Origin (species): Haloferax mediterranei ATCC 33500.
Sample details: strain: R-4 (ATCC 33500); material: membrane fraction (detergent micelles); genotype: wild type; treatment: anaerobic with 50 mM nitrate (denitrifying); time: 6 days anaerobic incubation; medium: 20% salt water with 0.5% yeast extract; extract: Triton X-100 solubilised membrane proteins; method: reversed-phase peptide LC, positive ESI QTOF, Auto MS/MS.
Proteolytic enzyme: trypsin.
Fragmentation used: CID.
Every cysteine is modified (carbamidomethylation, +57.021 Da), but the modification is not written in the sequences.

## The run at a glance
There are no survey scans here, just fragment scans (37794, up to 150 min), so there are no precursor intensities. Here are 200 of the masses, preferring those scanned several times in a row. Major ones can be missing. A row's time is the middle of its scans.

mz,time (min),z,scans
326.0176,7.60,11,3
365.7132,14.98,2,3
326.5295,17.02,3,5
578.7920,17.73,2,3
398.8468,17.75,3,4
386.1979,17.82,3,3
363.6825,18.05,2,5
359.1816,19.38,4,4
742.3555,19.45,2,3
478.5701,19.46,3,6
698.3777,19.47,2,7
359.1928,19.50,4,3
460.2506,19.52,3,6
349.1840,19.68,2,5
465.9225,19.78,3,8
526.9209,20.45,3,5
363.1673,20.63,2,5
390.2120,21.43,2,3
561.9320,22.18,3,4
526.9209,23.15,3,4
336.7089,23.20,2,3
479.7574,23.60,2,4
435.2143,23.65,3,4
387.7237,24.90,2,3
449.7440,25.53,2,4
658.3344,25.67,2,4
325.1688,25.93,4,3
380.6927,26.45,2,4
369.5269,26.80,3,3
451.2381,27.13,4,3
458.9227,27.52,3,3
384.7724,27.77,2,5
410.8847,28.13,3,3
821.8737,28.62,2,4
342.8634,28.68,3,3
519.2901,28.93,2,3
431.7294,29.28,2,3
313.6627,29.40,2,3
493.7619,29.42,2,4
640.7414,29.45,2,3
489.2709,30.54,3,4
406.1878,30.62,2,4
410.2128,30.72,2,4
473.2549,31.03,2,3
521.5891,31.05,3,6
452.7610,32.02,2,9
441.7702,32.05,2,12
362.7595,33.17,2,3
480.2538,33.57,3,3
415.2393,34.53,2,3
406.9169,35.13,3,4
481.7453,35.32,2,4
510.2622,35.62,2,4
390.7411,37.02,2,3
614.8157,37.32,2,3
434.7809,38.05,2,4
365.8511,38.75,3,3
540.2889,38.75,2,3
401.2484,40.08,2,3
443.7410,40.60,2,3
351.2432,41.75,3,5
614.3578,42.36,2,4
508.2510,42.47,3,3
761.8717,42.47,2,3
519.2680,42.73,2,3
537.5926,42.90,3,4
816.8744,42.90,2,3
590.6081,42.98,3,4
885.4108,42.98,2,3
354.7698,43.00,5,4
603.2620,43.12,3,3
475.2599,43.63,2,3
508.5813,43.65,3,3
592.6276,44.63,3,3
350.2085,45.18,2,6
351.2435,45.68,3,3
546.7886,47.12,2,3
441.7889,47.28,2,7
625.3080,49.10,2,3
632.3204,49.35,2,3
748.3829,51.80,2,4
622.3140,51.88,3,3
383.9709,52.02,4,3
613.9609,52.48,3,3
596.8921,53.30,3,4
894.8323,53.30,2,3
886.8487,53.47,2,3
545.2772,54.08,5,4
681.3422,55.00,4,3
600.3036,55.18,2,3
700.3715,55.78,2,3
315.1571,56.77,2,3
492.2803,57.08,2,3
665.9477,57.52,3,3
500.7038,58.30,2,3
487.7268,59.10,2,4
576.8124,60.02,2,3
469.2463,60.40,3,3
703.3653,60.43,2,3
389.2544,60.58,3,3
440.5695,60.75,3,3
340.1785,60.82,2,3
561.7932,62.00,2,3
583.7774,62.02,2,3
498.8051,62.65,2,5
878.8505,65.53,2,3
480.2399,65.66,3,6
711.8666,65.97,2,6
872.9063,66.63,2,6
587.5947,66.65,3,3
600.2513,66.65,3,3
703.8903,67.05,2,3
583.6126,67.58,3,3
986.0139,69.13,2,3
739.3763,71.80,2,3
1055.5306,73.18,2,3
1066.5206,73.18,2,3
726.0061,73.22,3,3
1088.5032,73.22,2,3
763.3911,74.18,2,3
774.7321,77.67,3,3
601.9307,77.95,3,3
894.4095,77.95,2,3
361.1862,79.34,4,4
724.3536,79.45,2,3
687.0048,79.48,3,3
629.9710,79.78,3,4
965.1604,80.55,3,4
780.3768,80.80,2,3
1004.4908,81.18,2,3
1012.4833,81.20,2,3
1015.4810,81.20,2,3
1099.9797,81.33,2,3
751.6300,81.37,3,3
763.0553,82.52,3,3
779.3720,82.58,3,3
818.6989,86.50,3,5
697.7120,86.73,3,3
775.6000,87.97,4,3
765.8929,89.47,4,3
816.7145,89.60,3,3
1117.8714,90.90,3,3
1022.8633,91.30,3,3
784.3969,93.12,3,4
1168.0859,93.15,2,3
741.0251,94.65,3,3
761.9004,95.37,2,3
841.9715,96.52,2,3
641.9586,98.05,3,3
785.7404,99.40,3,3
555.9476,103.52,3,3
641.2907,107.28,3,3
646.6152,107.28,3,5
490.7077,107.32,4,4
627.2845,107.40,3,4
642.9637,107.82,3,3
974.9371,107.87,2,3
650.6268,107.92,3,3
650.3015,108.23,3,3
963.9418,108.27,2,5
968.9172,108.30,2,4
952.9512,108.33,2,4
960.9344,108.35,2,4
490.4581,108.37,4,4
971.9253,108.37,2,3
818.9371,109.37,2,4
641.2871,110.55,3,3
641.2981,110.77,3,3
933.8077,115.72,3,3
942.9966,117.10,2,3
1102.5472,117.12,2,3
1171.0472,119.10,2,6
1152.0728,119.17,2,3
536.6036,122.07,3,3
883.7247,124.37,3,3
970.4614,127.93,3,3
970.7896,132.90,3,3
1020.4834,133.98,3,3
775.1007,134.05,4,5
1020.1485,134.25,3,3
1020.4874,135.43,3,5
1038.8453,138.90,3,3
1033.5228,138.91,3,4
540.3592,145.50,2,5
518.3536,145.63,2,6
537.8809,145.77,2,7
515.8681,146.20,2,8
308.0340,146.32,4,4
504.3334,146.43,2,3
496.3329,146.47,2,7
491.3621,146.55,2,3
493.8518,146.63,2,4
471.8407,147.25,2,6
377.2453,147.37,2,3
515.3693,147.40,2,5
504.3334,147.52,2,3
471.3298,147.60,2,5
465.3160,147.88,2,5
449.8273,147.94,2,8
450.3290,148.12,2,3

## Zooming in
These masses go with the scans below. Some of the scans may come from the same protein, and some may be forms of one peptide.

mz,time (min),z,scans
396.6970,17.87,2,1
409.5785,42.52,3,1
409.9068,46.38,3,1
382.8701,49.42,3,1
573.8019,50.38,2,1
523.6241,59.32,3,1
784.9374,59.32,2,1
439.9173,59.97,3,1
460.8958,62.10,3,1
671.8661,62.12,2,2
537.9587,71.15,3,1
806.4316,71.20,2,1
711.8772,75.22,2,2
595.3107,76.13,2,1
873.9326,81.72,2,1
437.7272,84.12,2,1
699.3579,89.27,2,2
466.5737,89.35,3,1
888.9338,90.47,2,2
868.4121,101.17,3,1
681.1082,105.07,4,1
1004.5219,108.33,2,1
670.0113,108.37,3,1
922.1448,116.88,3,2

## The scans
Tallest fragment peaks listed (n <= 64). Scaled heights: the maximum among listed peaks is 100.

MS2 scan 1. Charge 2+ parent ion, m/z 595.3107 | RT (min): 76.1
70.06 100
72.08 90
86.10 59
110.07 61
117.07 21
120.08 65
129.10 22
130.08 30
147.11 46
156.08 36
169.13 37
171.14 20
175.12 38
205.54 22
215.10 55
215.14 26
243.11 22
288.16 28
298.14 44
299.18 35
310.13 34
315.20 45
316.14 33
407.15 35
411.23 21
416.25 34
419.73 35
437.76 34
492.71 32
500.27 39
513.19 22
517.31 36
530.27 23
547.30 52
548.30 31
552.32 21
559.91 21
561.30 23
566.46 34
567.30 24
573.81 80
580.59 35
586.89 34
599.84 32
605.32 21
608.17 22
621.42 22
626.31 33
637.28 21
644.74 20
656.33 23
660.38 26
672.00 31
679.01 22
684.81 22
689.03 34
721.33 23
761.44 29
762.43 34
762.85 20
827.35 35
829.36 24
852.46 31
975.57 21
Ion assignments:
147.11  y1
315.20  y3
416.25  y4
852.46  y8
500.27  y9^2
129.10  y1-H2O
130.08  y1-NH3
70.06  imm. P
86.10  imm. L/I
110.07  imm. H
120.08  imm. F
First choice: (+43.01)-FFHLADTPAK (30%) / other (70%)
Source protein: Methyltransferase domain-containing protein (C439_06805, M0J3F6), if the peptide is right

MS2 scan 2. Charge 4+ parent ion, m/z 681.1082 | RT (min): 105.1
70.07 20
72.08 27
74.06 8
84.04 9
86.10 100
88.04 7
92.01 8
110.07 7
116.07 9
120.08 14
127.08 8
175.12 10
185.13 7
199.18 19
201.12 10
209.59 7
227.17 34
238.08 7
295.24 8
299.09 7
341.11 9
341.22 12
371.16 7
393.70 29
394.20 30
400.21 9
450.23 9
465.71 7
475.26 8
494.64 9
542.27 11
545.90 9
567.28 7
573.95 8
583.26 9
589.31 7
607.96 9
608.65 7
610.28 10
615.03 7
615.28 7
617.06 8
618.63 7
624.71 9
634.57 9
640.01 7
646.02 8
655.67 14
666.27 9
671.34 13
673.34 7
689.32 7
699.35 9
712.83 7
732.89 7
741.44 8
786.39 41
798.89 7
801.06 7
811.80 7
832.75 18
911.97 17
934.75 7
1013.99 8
Ion assignments:
175.12  y1
542.27  y4
786.39  y6
393.70  y6^2
450.23  y7^2
699.35  y11^2
227.17  b2
341.22  b3
911.97  b17^2
646.02  b18^3
567.28  b6-NH3
199.18  a2
185.13  int(LA)
70.07  imm. P
72.08  imm. V
84.04  imm. E-H2O
86.10  imm. L/I
110.07  imm. H
120.08  imm. F
First choice: LLNDAGLELADAKHDFVIPFGFYR (90%)
Source protein: Methyltransferase domain-containing protein (C439_06805, M0J3F6)

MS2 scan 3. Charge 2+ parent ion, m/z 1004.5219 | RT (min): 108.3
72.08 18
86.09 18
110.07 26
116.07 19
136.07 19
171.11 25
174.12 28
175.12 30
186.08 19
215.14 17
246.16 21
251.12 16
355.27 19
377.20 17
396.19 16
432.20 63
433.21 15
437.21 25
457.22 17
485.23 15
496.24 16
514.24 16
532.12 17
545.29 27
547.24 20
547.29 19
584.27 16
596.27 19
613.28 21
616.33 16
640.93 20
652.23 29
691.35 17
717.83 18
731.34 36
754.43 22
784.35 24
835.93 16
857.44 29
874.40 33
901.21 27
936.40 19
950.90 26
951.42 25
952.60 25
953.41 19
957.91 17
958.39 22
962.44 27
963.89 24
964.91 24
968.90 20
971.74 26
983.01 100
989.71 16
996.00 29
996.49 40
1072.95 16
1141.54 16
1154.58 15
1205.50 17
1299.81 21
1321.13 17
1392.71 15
Ion assignments:
175.12  y1
246.16  y2
377.20  y3
1392.71  y12
857.44  y15^2
432.20  b3
545.29  b4
616.33  b5
731.34  b6
1154.58  b10-NH3
996.00  precursor-NH3^2
86.09  imm. L/I
110.07  imm. H
First choice: FFHLADTPAK(+43.01)FLAEMAR (85%) / other (15%)
Source protein: Methyltransferase domain-containing protein (C439_06805, M0J3F6)

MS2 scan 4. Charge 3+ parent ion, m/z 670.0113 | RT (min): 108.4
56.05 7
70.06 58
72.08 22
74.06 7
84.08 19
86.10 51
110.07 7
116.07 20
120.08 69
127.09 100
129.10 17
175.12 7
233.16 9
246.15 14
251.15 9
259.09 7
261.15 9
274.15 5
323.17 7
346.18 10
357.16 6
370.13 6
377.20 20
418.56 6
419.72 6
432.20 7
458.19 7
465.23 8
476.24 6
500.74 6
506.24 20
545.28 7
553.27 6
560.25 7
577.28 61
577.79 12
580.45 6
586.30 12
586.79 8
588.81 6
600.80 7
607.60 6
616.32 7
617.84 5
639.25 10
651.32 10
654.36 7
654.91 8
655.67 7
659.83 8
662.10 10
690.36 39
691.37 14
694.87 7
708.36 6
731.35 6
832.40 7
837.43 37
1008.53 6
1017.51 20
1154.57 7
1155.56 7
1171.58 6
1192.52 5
Same neutral mass as scan 3, at another charge and at about the same time. Recurring here: scan 3's b3, b4, b5, b6, y1, y2 and y3.
Ion assignments:
175.12  y1
246.15  y2
377.20  y3
506.24  y4
577.28  y5
690.36  y6
837.43  y7
1008.53  y8
588.81  y10^2
432.20  b3
545.28  b4
616.32  b5
731.35  b6
832.40  b7
465.23  b8^2
500.74  b9^2
1171.58  b10
586.30  b10^2
659.83  b11^2
560.25  y5-NH3
1154.57  b10-NH3
577.79  b10-NH3^2
651.32  b11-NH3^2
251.15  int(HL)
70.06  imm. P
74.06  imm. T
86.10  imm. L/I
120.08  imm. F
First choice: FFHLADTPAK(+43.01)FLAEMAR (90%)
Source protein: Methyltransferase domain-containing protein (C439_06805, M0J3F6)

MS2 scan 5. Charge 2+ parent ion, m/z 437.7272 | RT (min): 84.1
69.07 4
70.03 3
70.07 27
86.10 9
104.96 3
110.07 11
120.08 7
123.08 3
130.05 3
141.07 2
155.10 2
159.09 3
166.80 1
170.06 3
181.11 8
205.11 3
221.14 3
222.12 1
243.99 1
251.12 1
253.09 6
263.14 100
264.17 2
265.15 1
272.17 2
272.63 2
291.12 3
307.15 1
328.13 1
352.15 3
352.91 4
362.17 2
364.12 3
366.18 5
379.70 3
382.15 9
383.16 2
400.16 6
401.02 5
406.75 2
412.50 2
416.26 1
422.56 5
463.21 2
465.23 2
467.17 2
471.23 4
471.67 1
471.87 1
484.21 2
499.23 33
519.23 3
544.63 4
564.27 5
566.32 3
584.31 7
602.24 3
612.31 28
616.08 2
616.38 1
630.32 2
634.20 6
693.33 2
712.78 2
Ion assignments:
263.14  y2
253.09  b2
400.16  b3
499.23  b4
612.31  b5
382.15  b3-H2O
362.17  int(DFV)
70.07  imm. P
86.10  imm. L/I
110.07  imm. H
120.08  imm. F
First choice: HDFVIPF (65%) / other (35%)
Source protein: Methyltransferase domain-containing protein (C439_06805, M0J3F6), if the peptide is right

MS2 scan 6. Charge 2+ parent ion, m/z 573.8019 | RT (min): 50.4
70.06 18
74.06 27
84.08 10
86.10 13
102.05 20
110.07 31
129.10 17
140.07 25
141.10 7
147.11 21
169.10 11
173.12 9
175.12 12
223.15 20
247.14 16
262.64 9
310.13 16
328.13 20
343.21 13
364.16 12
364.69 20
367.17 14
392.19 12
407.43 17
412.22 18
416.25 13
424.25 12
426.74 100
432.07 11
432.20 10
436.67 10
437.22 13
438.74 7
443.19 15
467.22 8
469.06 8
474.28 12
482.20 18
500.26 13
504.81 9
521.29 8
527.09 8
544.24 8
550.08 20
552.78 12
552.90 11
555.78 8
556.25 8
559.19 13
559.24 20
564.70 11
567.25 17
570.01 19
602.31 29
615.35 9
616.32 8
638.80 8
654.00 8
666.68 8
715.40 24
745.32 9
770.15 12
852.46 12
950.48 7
Ion assignments:
147.11  y1
416.25  y4
602.31  y6
715.40  y7
852.46  y8
426.74  y8^2
500.26  y9^2
432.20  b3
616.32  b5
70.06  imm. P
74.06  imm. T
86.10  imm. L/I
First choice: FFHLADTPAK (99%)
Source protein: Methyltransferase domain-containing protein (C439_06805, M0J3F6)

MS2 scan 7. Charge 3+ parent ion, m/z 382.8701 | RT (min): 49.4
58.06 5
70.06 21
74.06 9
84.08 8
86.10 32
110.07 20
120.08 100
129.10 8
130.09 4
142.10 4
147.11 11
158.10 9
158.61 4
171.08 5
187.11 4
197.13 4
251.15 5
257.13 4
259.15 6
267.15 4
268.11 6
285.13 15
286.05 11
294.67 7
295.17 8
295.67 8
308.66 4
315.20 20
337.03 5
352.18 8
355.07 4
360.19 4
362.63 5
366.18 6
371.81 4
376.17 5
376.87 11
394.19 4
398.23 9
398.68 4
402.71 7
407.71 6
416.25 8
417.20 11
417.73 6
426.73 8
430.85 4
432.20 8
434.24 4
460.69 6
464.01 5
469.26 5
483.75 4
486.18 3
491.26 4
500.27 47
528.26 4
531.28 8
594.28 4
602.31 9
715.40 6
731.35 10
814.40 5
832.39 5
Same neutral mass as scan 6, at another charge. Shared peaks include that scan's b3, y1, y4, y6, y7, y8^2 and y9^2.
Ion assignments:
147.11  y1
74.06  y1^2
315.20  y3
158.10  y3^2
416.25  y4
531.28  y5
602.31  y6
715.40  y7
426.73  y8^2
500.27  y9^2
432.20  b3
308.66  b5^2
731.35  b6
366.18  b6^2
832.39  b7
129.10  y1-H2O
130.09  y1-NH3
398.23  y4-H2O
257.13  y5-H2O^2
417.73  y8-H2O^2
491.26  y9-H2O^2
814.40  b7-H2O
267.15  a2
376.87  precursor-H2O^3
285.13  int(FH)
469.26  int(FHLA)
70.06  imm. P
84.08  imm. K-NH3
86.10  imm. L/I
110.07  imm. H
120.08  imm. F
First choice: FFHLADTPAK (99%)
Source protein: Methyltransferase domain-containing protein (C439_06805, M0J3F6)

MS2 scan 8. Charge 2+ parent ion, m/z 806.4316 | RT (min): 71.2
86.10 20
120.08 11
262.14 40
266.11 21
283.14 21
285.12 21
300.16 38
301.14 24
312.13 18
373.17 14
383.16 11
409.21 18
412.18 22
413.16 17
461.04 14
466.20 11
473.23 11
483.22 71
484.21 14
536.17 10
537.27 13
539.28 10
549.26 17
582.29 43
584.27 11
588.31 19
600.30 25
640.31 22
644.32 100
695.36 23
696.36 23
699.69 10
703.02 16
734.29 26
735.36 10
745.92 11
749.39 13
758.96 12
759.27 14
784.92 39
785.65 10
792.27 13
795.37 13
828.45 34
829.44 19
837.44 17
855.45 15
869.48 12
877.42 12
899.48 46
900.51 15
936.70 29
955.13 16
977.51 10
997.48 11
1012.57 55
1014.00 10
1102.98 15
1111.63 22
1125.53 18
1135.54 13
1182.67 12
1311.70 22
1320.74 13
Ion assignments:
262.14  y2
644.32  y6
828.45  y8
899.48  y9
1012.57  y10
1111.63  y11
1182.67  y12
1311.70  y13
301.14  b2
600.30  b5
855.45  b8
373.17  y3-H2O
473.23  y4-NH3
283.14  b2-H2O
412.18  b3-H2O
413.16  b3-NH3
483.22  b4-H2O
484.21  b4-NH3
582.29  b5-H2O
696.36  b6-NH3
837.44  b8-H2O
86.10  imm. L/I
First choice: EK(+43.01)EAVLAALGPVEDK (85%) / (+43.01)-EKEAVLAALGPVEDK (5%)
Same sequence; the site is what is uncertain.
Source protein: Methyltransferase domain-containing protein (C439_06805, M0J3F6)

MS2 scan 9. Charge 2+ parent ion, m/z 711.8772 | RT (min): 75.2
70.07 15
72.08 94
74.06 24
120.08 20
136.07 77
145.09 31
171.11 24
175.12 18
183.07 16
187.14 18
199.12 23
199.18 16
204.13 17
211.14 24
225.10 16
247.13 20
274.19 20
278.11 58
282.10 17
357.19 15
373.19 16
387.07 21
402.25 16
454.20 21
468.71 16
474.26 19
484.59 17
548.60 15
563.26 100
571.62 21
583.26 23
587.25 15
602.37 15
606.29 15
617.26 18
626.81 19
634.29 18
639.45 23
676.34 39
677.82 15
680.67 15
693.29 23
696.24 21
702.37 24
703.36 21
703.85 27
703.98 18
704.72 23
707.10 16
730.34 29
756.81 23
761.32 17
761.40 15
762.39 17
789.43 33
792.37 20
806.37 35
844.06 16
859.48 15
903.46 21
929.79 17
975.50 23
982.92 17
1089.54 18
Ion assignments:
563.26  y5
676.34  y6
789.43  y7
975.50  y8
1089.54  y9
626.81  y10^2
171.11  b2
634.29  b5
617.26  b5-NH3
730.34  b6-NH3
70.07  imm. P
72.08  imm. V
136.07  imm. Y
First choice: VAYNWLLPM(+15.99)GSR (90%)
Source protein: Methyltransferase domain-containing protein (C439_06805, M0J3F6)

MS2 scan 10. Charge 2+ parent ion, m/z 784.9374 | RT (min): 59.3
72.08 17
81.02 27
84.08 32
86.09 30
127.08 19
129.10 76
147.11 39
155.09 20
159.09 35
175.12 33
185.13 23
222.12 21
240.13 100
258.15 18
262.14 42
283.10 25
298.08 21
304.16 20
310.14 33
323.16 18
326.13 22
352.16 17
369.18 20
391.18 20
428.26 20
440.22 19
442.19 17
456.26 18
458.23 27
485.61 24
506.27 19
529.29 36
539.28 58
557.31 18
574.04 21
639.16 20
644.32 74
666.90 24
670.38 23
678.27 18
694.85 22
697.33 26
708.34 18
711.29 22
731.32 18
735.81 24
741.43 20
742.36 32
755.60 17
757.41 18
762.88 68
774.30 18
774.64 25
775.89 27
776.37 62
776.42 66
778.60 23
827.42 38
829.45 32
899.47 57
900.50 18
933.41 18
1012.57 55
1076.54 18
Against scan 8, this peptide measures about 42.99 Da lighter. The peaks in common include scan 8's y2, y6, y9 and y10.
Ion assignments:
147.11  y1
262.14  y2
391.18  y3
644.32  y6
757.41  y7
899.47  y9
1012.57  y10
458.23  b4
670.38  b6
741.43  b7
129.10  y1-H2O
240.13  b2-H2O
369.18  b3-H2O
440.22  b4-H2O
539.28  b5-H2O
776.42  precursor-NH3^2
72.08  imm. V
84.08  imm. K-NH3
86.09  imm. L/I
First choice: EKEAVLAALGPVEDK (99%)
Source protein: Methyltransferase domain-containing protein (C439_06805, M0J3F6)

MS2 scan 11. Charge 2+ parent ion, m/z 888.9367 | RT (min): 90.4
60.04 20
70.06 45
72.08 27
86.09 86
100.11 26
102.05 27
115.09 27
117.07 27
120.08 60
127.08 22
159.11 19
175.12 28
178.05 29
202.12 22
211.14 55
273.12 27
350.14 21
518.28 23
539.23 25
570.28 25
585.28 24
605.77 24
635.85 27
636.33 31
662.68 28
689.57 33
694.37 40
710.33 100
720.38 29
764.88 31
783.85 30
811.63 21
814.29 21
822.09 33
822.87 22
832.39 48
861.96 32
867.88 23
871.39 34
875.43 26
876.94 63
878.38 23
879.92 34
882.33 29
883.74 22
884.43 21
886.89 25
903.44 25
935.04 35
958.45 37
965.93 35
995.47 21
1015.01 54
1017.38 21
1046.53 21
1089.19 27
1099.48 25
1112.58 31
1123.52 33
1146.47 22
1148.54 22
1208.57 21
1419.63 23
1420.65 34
Ion assignments:
175.12  y1
694.37  y6
1419.63  y12
710.33  y12^2
783.85  y13^2
832.39  y14^2
211.14  b2
570.28  b5
879.92  precursor-H2O^2
70.06  imm. P
72.08  imm. V
86.09  imm. L/I
120.08  imm. F
First choice: LPFPDNHFDAVFAMR (90%)
Source protein: Methyltransferase domain-containing protein (C439_06805, M0J3F6)

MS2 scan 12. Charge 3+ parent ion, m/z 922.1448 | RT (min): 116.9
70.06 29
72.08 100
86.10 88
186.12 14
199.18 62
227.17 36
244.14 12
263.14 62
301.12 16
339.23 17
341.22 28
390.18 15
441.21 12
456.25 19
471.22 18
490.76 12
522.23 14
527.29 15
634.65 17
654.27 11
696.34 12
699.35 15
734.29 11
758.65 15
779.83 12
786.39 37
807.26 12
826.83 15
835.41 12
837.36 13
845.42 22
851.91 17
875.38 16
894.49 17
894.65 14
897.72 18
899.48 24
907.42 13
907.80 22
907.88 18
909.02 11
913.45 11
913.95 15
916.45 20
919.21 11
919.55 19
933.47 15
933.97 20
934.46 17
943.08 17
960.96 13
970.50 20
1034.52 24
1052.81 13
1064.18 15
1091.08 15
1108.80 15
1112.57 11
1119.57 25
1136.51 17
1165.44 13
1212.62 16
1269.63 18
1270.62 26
Ion assignments:
786.39  y6
899.48  y7
699.35  y11^2
913.45  y15^2
1034.52  y17^2
1091.08  y18^2
1119.57  y19^2
1212.62  y21^2
1269.63  y22^2
227.17  b2
341.22  b3
456.25  b4
527.29  b5
933.47  b17^2
199.18  a2
916.45  precursor-NH3^3
301.12  int(NDA)
70.06  imm. P
72.08  imm. V
86.10  imm. L/I
913.95  y15^2+i
933.97  b17^2+i
First choice: LLNDAGLELADAK(+43.01)HDFVIPFGFYR (35%) / other (65%)
Source protein: Methyltransferase domain-containing protein (C439_06805, M0J3F6), if the peptide is right

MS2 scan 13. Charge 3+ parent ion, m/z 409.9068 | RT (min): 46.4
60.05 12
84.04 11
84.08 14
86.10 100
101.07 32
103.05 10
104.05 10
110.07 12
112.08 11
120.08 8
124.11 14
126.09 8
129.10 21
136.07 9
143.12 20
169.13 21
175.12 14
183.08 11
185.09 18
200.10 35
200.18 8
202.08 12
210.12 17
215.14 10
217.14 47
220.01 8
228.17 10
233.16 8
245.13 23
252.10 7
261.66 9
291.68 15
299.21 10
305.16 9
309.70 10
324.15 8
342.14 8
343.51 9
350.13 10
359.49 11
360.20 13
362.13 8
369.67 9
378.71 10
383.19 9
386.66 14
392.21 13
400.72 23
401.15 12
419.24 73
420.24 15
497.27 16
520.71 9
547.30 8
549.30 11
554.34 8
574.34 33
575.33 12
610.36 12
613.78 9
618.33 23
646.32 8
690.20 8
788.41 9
Ion assignments:
175.12  y1
419.24  y3
210.12  y3^2
547.30  y4
618.33  y5
228.17  b2
497.27  b5
610.36  b6
305.16  y2-NH3
200.18  a2
84.04  imm. Q-NH3
84.08  imm. K-NH3
86.10  imm. L/I
101.07  imm. Q
120.08  imm. F
First choice: KVPN(+0.98)GIAQPFR (70%) / KVPNGIAQPFR with an M+1 precursor (20%)
The 1 Da shift has two readings: isotope or deamidation.
Source protein: Methyltransferase domain-containing protein (C439_06805, M0J3F6)

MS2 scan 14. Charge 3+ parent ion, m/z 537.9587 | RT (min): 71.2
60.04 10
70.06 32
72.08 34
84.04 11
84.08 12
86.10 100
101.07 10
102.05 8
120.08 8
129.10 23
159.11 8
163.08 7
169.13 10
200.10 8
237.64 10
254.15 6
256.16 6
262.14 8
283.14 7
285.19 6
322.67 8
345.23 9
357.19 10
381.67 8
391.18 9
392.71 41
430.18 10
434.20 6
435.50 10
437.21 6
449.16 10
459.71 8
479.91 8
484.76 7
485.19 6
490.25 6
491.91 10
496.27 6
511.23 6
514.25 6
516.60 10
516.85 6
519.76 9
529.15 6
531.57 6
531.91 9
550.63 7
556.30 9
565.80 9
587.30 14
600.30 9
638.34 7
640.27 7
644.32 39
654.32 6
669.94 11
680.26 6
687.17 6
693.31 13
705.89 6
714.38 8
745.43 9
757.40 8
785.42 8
The same neutral mass as scan 8, at another charge and at about the same time. Shared peaks include that scan's b5, y2 and y6.
Ion assignments:
262.14  y2
391.18  y3
490.25  y4
587.30  y5
644.32  y6
322.67  y6^2
757.40  y7
600.30  b5
357.19  b6^2
392.71  b7^2
484.76  b9^2
129.10  y1-H2O
283.14  b2-H2O
102.05  a1
254.15  int(GPV)
256.16  int(LAA)
70.06  imm. P
72.08  imm. V
84.04  imm. E-H2O
84.08  imm. K-NH3
86.10  imm. L/I
First choice: EK(+43.01)EAVLAALGPVEDK (75%) / (+43.01)-EKEAVLAALGPVEDK (15%)
Same sequence; the site is what is uncertain.
Source protein: Methyltransferase domain-containing protein (C439_06805, M0J3F6)

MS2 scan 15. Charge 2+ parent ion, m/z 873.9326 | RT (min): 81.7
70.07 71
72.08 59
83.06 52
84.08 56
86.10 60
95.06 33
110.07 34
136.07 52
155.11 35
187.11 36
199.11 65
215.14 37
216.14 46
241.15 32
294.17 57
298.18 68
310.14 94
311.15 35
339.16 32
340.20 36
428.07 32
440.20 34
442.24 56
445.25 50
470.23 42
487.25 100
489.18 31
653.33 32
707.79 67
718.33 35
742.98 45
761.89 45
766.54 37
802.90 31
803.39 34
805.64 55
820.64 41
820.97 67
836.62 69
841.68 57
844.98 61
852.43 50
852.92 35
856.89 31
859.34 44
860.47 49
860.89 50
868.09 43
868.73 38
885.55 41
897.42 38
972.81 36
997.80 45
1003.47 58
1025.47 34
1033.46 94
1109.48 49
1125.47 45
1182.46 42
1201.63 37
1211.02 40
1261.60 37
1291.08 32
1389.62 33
Ion assignments: none made
First choice: unassigned

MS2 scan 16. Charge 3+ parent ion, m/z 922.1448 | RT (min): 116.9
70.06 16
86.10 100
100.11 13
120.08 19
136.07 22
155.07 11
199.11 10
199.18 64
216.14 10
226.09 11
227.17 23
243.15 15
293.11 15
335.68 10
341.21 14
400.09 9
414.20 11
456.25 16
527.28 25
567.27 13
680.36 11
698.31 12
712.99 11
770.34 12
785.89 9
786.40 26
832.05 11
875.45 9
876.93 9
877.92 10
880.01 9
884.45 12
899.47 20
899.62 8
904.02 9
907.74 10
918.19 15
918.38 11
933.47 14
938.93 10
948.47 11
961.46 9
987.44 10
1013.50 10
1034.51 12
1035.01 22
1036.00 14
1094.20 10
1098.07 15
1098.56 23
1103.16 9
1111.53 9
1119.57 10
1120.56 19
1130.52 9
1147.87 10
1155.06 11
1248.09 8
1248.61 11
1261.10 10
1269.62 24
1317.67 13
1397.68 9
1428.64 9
Ion assignments:
786.40  y6
899.47  y7
1397.68  y11
1034.51  y17^2
1119.57  y19^2
1269.62  y22^2
227.17  b2
341.21  b3
456.25  b4
527.28  b5
933.47  b17^2
1261.10  y22-NH3^2
1317.67  y23-NH3^2
567.27  b6-NH3
680.36  b7-NH3
199.18  a2
243.15  int(AK(+43.01))
414.20  int(LNDA)
70.06  imm. P
86.10  imm. L/I
120.08  imm. F
136.07  imm. Y
1035.01  y17^2+i
First choice: LLNDAGLELADAK(+43.01)HDFVIPFGFYR (30%) / other (70%)
Source protein: Methyltransferase domain-containing protein (C439_06805, M0J3F6), if the peptide is right

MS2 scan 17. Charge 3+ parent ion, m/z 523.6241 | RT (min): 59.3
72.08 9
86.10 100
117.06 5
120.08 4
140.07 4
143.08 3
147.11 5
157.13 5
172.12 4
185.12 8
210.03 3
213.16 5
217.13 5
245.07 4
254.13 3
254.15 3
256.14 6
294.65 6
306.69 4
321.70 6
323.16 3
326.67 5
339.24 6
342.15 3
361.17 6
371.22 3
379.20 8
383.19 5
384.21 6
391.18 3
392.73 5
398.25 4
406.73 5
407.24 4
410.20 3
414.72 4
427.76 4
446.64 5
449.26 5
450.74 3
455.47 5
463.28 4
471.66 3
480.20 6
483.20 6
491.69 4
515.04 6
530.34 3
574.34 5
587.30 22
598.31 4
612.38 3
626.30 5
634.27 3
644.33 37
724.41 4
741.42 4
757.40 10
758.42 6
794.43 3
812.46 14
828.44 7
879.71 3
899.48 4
The same neutral mass as scan 10, in a different charge state and at about the same time. Shared peaks include that scan's b7, y3, y6, y7 and y9.
Ion assignments:
391.18  y3
587.30  y5
644.33  y6
757.40  y7
379.20  y7^2
828.44  y8
414.72  y8^2
899.48  y9
741.42  b7
371.22  b7^2
812.46  b8
406.73  b8^2
463.28  b9^2
794.43  b8-H2O
143.08  int(AA)
213.16  int(VL)
254.15  int(GPV)
383.19  int(GPVE)
72.08  imm. V
86.10  imm. L/I
First choice: EKEAVLAALGPVEDK (90%)
Source protein: Methyltransferase domain-containing protein (C439_06805, M0J3F6)

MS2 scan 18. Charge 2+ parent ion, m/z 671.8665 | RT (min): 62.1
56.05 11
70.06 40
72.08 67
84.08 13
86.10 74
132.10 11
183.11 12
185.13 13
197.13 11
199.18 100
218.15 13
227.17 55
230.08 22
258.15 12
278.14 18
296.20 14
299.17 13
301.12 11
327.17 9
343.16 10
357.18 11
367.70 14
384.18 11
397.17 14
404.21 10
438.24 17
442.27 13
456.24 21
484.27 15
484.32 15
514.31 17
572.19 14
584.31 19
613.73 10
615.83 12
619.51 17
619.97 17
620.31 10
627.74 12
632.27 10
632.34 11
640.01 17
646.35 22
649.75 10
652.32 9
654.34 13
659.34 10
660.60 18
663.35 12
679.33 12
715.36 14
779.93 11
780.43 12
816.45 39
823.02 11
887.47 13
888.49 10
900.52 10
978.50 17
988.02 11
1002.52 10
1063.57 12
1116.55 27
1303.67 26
Ion assignments:
218.15  y2
404.21  y4
646.35  y6
816.45  y8
887.47  y9
1002.52  y10
1116.55  y11
227.17  b2
456.24  b4
584.31  b6
438.24  b4-H2O
199.18  a2
663.35  precursor-NH3^2
301.12  int(NDA)
343.16  int(LND)
86.10  imm. L/I
First choice: LLNDAGLELADAK (99%)
Source protein: Methyltransferase domain-containing protein (C439_06805, M0J3F6)

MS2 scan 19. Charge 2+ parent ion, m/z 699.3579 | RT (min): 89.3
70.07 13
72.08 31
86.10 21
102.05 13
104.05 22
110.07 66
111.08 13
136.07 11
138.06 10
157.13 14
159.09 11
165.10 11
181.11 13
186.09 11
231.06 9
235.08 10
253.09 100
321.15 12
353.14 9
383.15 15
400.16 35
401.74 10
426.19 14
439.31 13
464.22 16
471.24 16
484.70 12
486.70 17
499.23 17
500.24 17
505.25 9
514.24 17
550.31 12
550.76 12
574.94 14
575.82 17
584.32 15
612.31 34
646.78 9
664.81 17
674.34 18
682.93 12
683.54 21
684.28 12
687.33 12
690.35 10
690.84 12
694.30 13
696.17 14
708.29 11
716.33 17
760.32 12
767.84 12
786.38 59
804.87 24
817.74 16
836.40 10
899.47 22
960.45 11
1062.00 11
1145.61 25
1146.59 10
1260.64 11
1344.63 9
Ion assignments:
786.38  y6
899.47  y7
1145.61  y9
1260.64  y10
253.09  b2
400.16  b3
499.23  b4
612.31  b5
235.08  b2-H2O
471.24  a4
584.32  a5
690.35  precursor-H2O^2
690.84  precursor-NH3^2
70.07  imm. P
72.08  imm. V
86.10  imm. L/I
110.07  imm. H
136.07  imm. Y
111.08  imm. H+i
First choice: HDFVIPFGFYR (99%)
Source protein: Methyltransferase domain-containing protein (C439_06805, M0J3F6)

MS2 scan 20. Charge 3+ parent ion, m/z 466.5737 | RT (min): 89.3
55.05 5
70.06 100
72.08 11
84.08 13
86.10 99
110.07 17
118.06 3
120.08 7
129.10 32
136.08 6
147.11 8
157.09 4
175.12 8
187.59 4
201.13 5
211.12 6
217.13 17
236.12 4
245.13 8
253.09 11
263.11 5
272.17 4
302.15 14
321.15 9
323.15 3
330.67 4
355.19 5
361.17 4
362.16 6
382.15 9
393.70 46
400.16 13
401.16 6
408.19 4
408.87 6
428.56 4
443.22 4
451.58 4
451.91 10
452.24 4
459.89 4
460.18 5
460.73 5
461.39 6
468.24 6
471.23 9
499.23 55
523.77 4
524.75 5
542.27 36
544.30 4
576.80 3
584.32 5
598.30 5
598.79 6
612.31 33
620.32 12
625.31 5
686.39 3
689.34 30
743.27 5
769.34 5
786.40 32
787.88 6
Same neutral mass as scan 19, at another charge and at about the same time. Recurring here: that scan's b2, b3, b4, b5 and y6.
Ion assignments:
175.12  y1
542.27  y4
689.34  y5
786.40  y6
393.70  y6^2
253.09  b2
400.16  b3
499.23  b4
612.31  b5
355.19  b6^2
321.15  y2-NH3
382.15  b3-H2O
584.32  a5
217.13  int(PF-CO)
245.13  int(PF)
302.15  int(PFG)
70.06  imm. P
72.08  imm. V
86.10  imm. L/I
110.07  imm. H
120.08  imm. F
136.08  imm. Y
First choice: HDFVIPFGFYR (99%)
Source protein: Methyltransferase domain-containing protein (C439_06805, M0J3F6)

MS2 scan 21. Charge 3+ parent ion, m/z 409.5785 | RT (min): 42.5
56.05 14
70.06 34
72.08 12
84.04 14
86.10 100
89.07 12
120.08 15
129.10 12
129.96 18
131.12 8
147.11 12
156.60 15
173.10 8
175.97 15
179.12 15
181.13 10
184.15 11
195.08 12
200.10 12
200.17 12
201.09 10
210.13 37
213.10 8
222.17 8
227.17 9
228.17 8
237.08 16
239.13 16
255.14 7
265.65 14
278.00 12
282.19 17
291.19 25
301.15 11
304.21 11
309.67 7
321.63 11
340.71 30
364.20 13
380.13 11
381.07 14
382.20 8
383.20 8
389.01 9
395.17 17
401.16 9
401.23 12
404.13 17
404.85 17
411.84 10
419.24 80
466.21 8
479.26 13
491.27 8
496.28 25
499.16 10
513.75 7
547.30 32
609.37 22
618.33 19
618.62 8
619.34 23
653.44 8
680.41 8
Ion assignments:
419.24  y3
210.13  y3^2
547.30  y4
618.33  y5
309.67  y5^2
228.17  b2
496.28  b5
609.37  b6
680.41  b7
340.71  b7^2
401.23  y3-H2O
301.15  y5-NH3^2
479.26  b5-NH3
200.17  a2
70.06  imm. P
72.08  imm. V
84.04  imm. Q-NH3
86.10  imm. L/I
120.08  imm. F
First choice: KVPNGIAQPFR (90%)
Source protein: Methyltransferase domain-containing protein (C439_06805, M0J3F6)

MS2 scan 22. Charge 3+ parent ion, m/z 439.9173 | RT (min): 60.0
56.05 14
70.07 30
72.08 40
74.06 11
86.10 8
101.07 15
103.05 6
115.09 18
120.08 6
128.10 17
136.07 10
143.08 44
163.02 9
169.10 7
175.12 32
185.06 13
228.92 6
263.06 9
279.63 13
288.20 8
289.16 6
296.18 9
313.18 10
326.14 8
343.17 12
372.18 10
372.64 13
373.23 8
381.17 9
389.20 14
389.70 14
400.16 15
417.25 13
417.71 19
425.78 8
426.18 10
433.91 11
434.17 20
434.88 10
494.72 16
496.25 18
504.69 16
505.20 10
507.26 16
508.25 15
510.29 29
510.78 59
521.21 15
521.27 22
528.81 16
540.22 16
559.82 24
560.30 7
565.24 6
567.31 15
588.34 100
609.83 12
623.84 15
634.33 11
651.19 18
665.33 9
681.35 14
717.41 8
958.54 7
Ion assignments:
175.12  y1
288.20  y2
417.25  y6^2
510.29  y8^2
559.82  y9^2
588.34  y10^2
623.84  y11^2
143.08  b2
507.26  b10-NH3^2
115.09  a2
433.91  precursor-H2O^3
72.08  imm. V
86.10  imm. L/I
First choice: AAGVADRIEFLR (99%)
Source protein: Methyltransferase domain-containing protein (C439_06805, M0J3F6)

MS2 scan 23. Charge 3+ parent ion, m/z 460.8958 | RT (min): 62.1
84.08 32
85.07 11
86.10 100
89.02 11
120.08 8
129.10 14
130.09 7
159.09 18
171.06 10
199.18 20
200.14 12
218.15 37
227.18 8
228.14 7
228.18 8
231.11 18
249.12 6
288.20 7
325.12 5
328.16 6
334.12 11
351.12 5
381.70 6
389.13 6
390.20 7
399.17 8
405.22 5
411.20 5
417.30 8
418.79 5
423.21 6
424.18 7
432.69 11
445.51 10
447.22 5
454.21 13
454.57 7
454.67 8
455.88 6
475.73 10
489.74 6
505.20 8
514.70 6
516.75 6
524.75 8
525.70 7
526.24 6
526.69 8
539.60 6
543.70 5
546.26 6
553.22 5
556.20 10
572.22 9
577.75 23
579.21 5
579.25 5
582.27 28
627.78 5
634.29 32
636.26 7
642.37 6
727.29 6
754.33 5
Ion assignments:
218.15  y2
577.75  y11^2
634.29  y12^2
227.18  b2
129.10  y1-H2O
130.09  y1-NH3
200.14  y2-H2O
454.21  y9-H2O^2
199.18  a2
84.08  imm. K-NH3
86.10  imm. L/I
First choice: LLNDAGLELADAK + a calcium ion in place of two protons (+37.947 Da) (site open) (25%) / other (75%)
Source protein: Methyltransferase domain-containing protein (C439_06805, M0J3F6), if the peptide is right

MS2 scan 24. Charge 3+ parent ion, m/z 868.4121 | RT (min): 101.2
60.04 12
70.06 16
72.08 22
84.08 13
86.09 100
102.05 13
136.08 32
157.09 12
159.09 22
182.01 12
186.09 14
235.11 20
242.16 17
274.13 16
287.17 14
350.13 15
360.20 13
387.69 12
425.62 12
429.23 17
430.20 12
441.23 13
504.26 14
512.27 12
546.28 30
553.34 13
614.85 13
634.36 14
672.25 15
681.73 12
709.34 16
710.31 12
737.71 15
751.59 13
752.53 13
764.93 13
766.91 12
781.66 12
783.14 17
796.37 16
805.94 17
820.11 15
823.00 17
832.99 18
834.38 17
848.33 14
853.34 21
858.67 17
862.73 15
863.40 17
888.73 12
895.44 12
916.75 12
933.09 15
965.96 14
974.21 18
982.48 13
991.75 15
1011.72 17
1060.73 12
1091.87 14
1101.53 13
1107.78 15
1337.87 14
Ion assignments:
360.20  y3
546.28  y4
709.34  y5
796.37  y6
895.44  y7
982.48  y8
429.23  b4
512.27  b5-H2O
60.04  a1
862.73  precursor-NH3^3
72.08  imm. V
86.09  imm. L/I
136.08  imm. Y
159.09  imm. W
First choice: SLDLTVGETSFGDDLASVSYWNAR (90%)
Source protein: Methyltransferase domain-containing protein (C439_06805, M0J3F6)

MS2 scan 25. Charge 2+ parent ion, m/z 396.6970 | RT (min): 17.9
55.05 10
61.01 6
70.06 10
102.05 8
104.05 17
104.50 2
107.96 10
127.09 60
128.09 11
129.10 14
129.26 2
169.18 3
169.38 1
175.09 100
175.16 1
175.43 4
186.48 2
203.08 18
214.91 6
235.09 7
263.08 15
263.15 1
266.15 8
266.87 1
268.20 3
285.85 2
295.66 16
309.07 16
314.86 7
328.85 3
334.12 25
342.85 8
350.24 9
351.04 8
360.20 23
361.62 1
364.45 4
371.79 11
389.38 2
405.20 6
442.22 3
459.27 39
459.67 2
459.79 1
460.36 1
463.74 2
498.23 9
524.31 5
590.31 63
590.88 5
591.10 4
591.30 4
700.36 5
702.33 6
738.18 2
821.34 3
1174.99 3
Ion assignments:
360.20  y3
459.27  y4
590.31  y5
295.66  y5^2
203.08  b2
334.12  b3
175.09  a2
104.05  imm. M
First choice: AMMVQGR (60%) / other (40%)
Source protein: Methyltransferase domain-containing protein (C439_06805, M0J3F6), if the peptide is right

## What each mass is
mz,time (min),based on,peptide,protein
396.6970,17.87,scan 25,AMMVQGR (uncertain),"Methyltransferase domain-containing protein (M0J3F6), if the peptide is right"
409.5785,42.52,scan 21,KVPNGIAQPFR,Methyltransferase domain-containing protein (M0J3F6)
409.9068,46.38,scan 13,KVPN(+0.98)GIAQPFR (uncertain),Methyltransferase domain-containing protein (M0J3F6)
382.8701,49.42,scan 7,FFHLADTPAK,Methyltransferase domain-containing protein (M0J3F6)
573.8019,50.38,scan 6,FFHLADTPAK,Methyltransferase domain-containing protein (M0J3F6)
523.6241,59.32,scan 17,EKEAVLAALGPVEDK,Methyltransferase domain-containing protein (M0J3F6)
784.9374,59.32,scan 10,EKEAVLAALGPVEDK,Methyltransferase domain-containing protein (M0J3F6)
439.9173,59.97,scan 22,AAGVADRIEFLR,Methyltransferase domain-containing protein (M0J3F6)
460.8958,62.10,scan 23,"LLNDAGLELADAK plus a calcium ion in place of two protons (+37.947 Da), site not determined (only a guess)","Methyltransferase domain-containing protein (M0J3F6), if the peptide is right"
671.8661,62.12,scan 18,LLNDAGLELADAK,Methyltransferase domain-containing protein (M0J3F6)
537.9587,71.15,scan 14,EK(+43.01)EAVLAALGPVEDK (site uncertain),Methyltransferase domain-containing protein (M0J3F6)
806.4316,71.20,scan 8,EK(+43.01)EAVLAALGPVEDK (site uncertain),Methyltransferase domain-containing protein (M0J3F6)
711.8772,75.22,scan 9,VAYNWLLPM(+15.99)GSR,Methyltransferase domain-containing protein (M0J3F6)
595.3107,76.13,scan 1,(+43.01)-FFHLADTPAK (only a guess),"Methyltransferase domain-containing protein (M0J3F6), if the peptide is right"
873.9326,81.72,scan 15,unlabelled,-
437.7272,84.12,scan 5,HDFVIPF (uncertain),"Methyltransferase domain-containing protein (M0J3F6), if the peptide is right"
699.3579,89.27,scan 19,HDFVIPFGFYR,Methyltransferase domain-containing protein (M0J3F6)
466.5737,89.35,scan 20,HDFVIPFGFYR,Methyltransferase domain-containing protein (M0J3F6)
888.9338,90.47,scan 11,LPFPDNHFDAVFAMR,Methyltransferase domain-containing protein (M0J3F6)
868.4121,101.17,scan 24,SLDLTVGETSFGDDLASVSYWNAR,Methyltransferase domain-containing protein (M0J3F6)
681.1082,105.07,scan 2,LLNDAGLELADAKHDFVIPFGFYR,Methyltransferase domain-containing protein (M0J3F6)
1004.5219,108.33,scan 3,FFHLADTPAK(+43.01)FLAEMAR,Methyltransferase domain-containing protein (M0J3F6)
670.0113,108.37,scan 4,FFHLADTPAK(+43.01)FLAEMAR,Methyltransferase domain-containing protein (M0J3F6)
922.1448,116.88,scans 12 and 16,LLNDAGLELADAK(+43.01)HDFVIPFGFYR (only a guess),"Methyltransferase domain-containing protein (M0J3F6), if the peptide is right"

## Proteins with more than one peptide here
- Scans 2, 3, 4, 6, 7, 8, 9, 10, 11, 13, 14, 17, 18, 19, 20, 21, 22 and 24: 11 peptides of Methyltransferase domain-containing protein (C439_06805, M0J3F6). These scans cover residues 35-49, 91-102, 108-139, 157-168 and 178-236 of its 255 residues. Scans 1, 5, 12, 16, 23 and 25 may belong here too.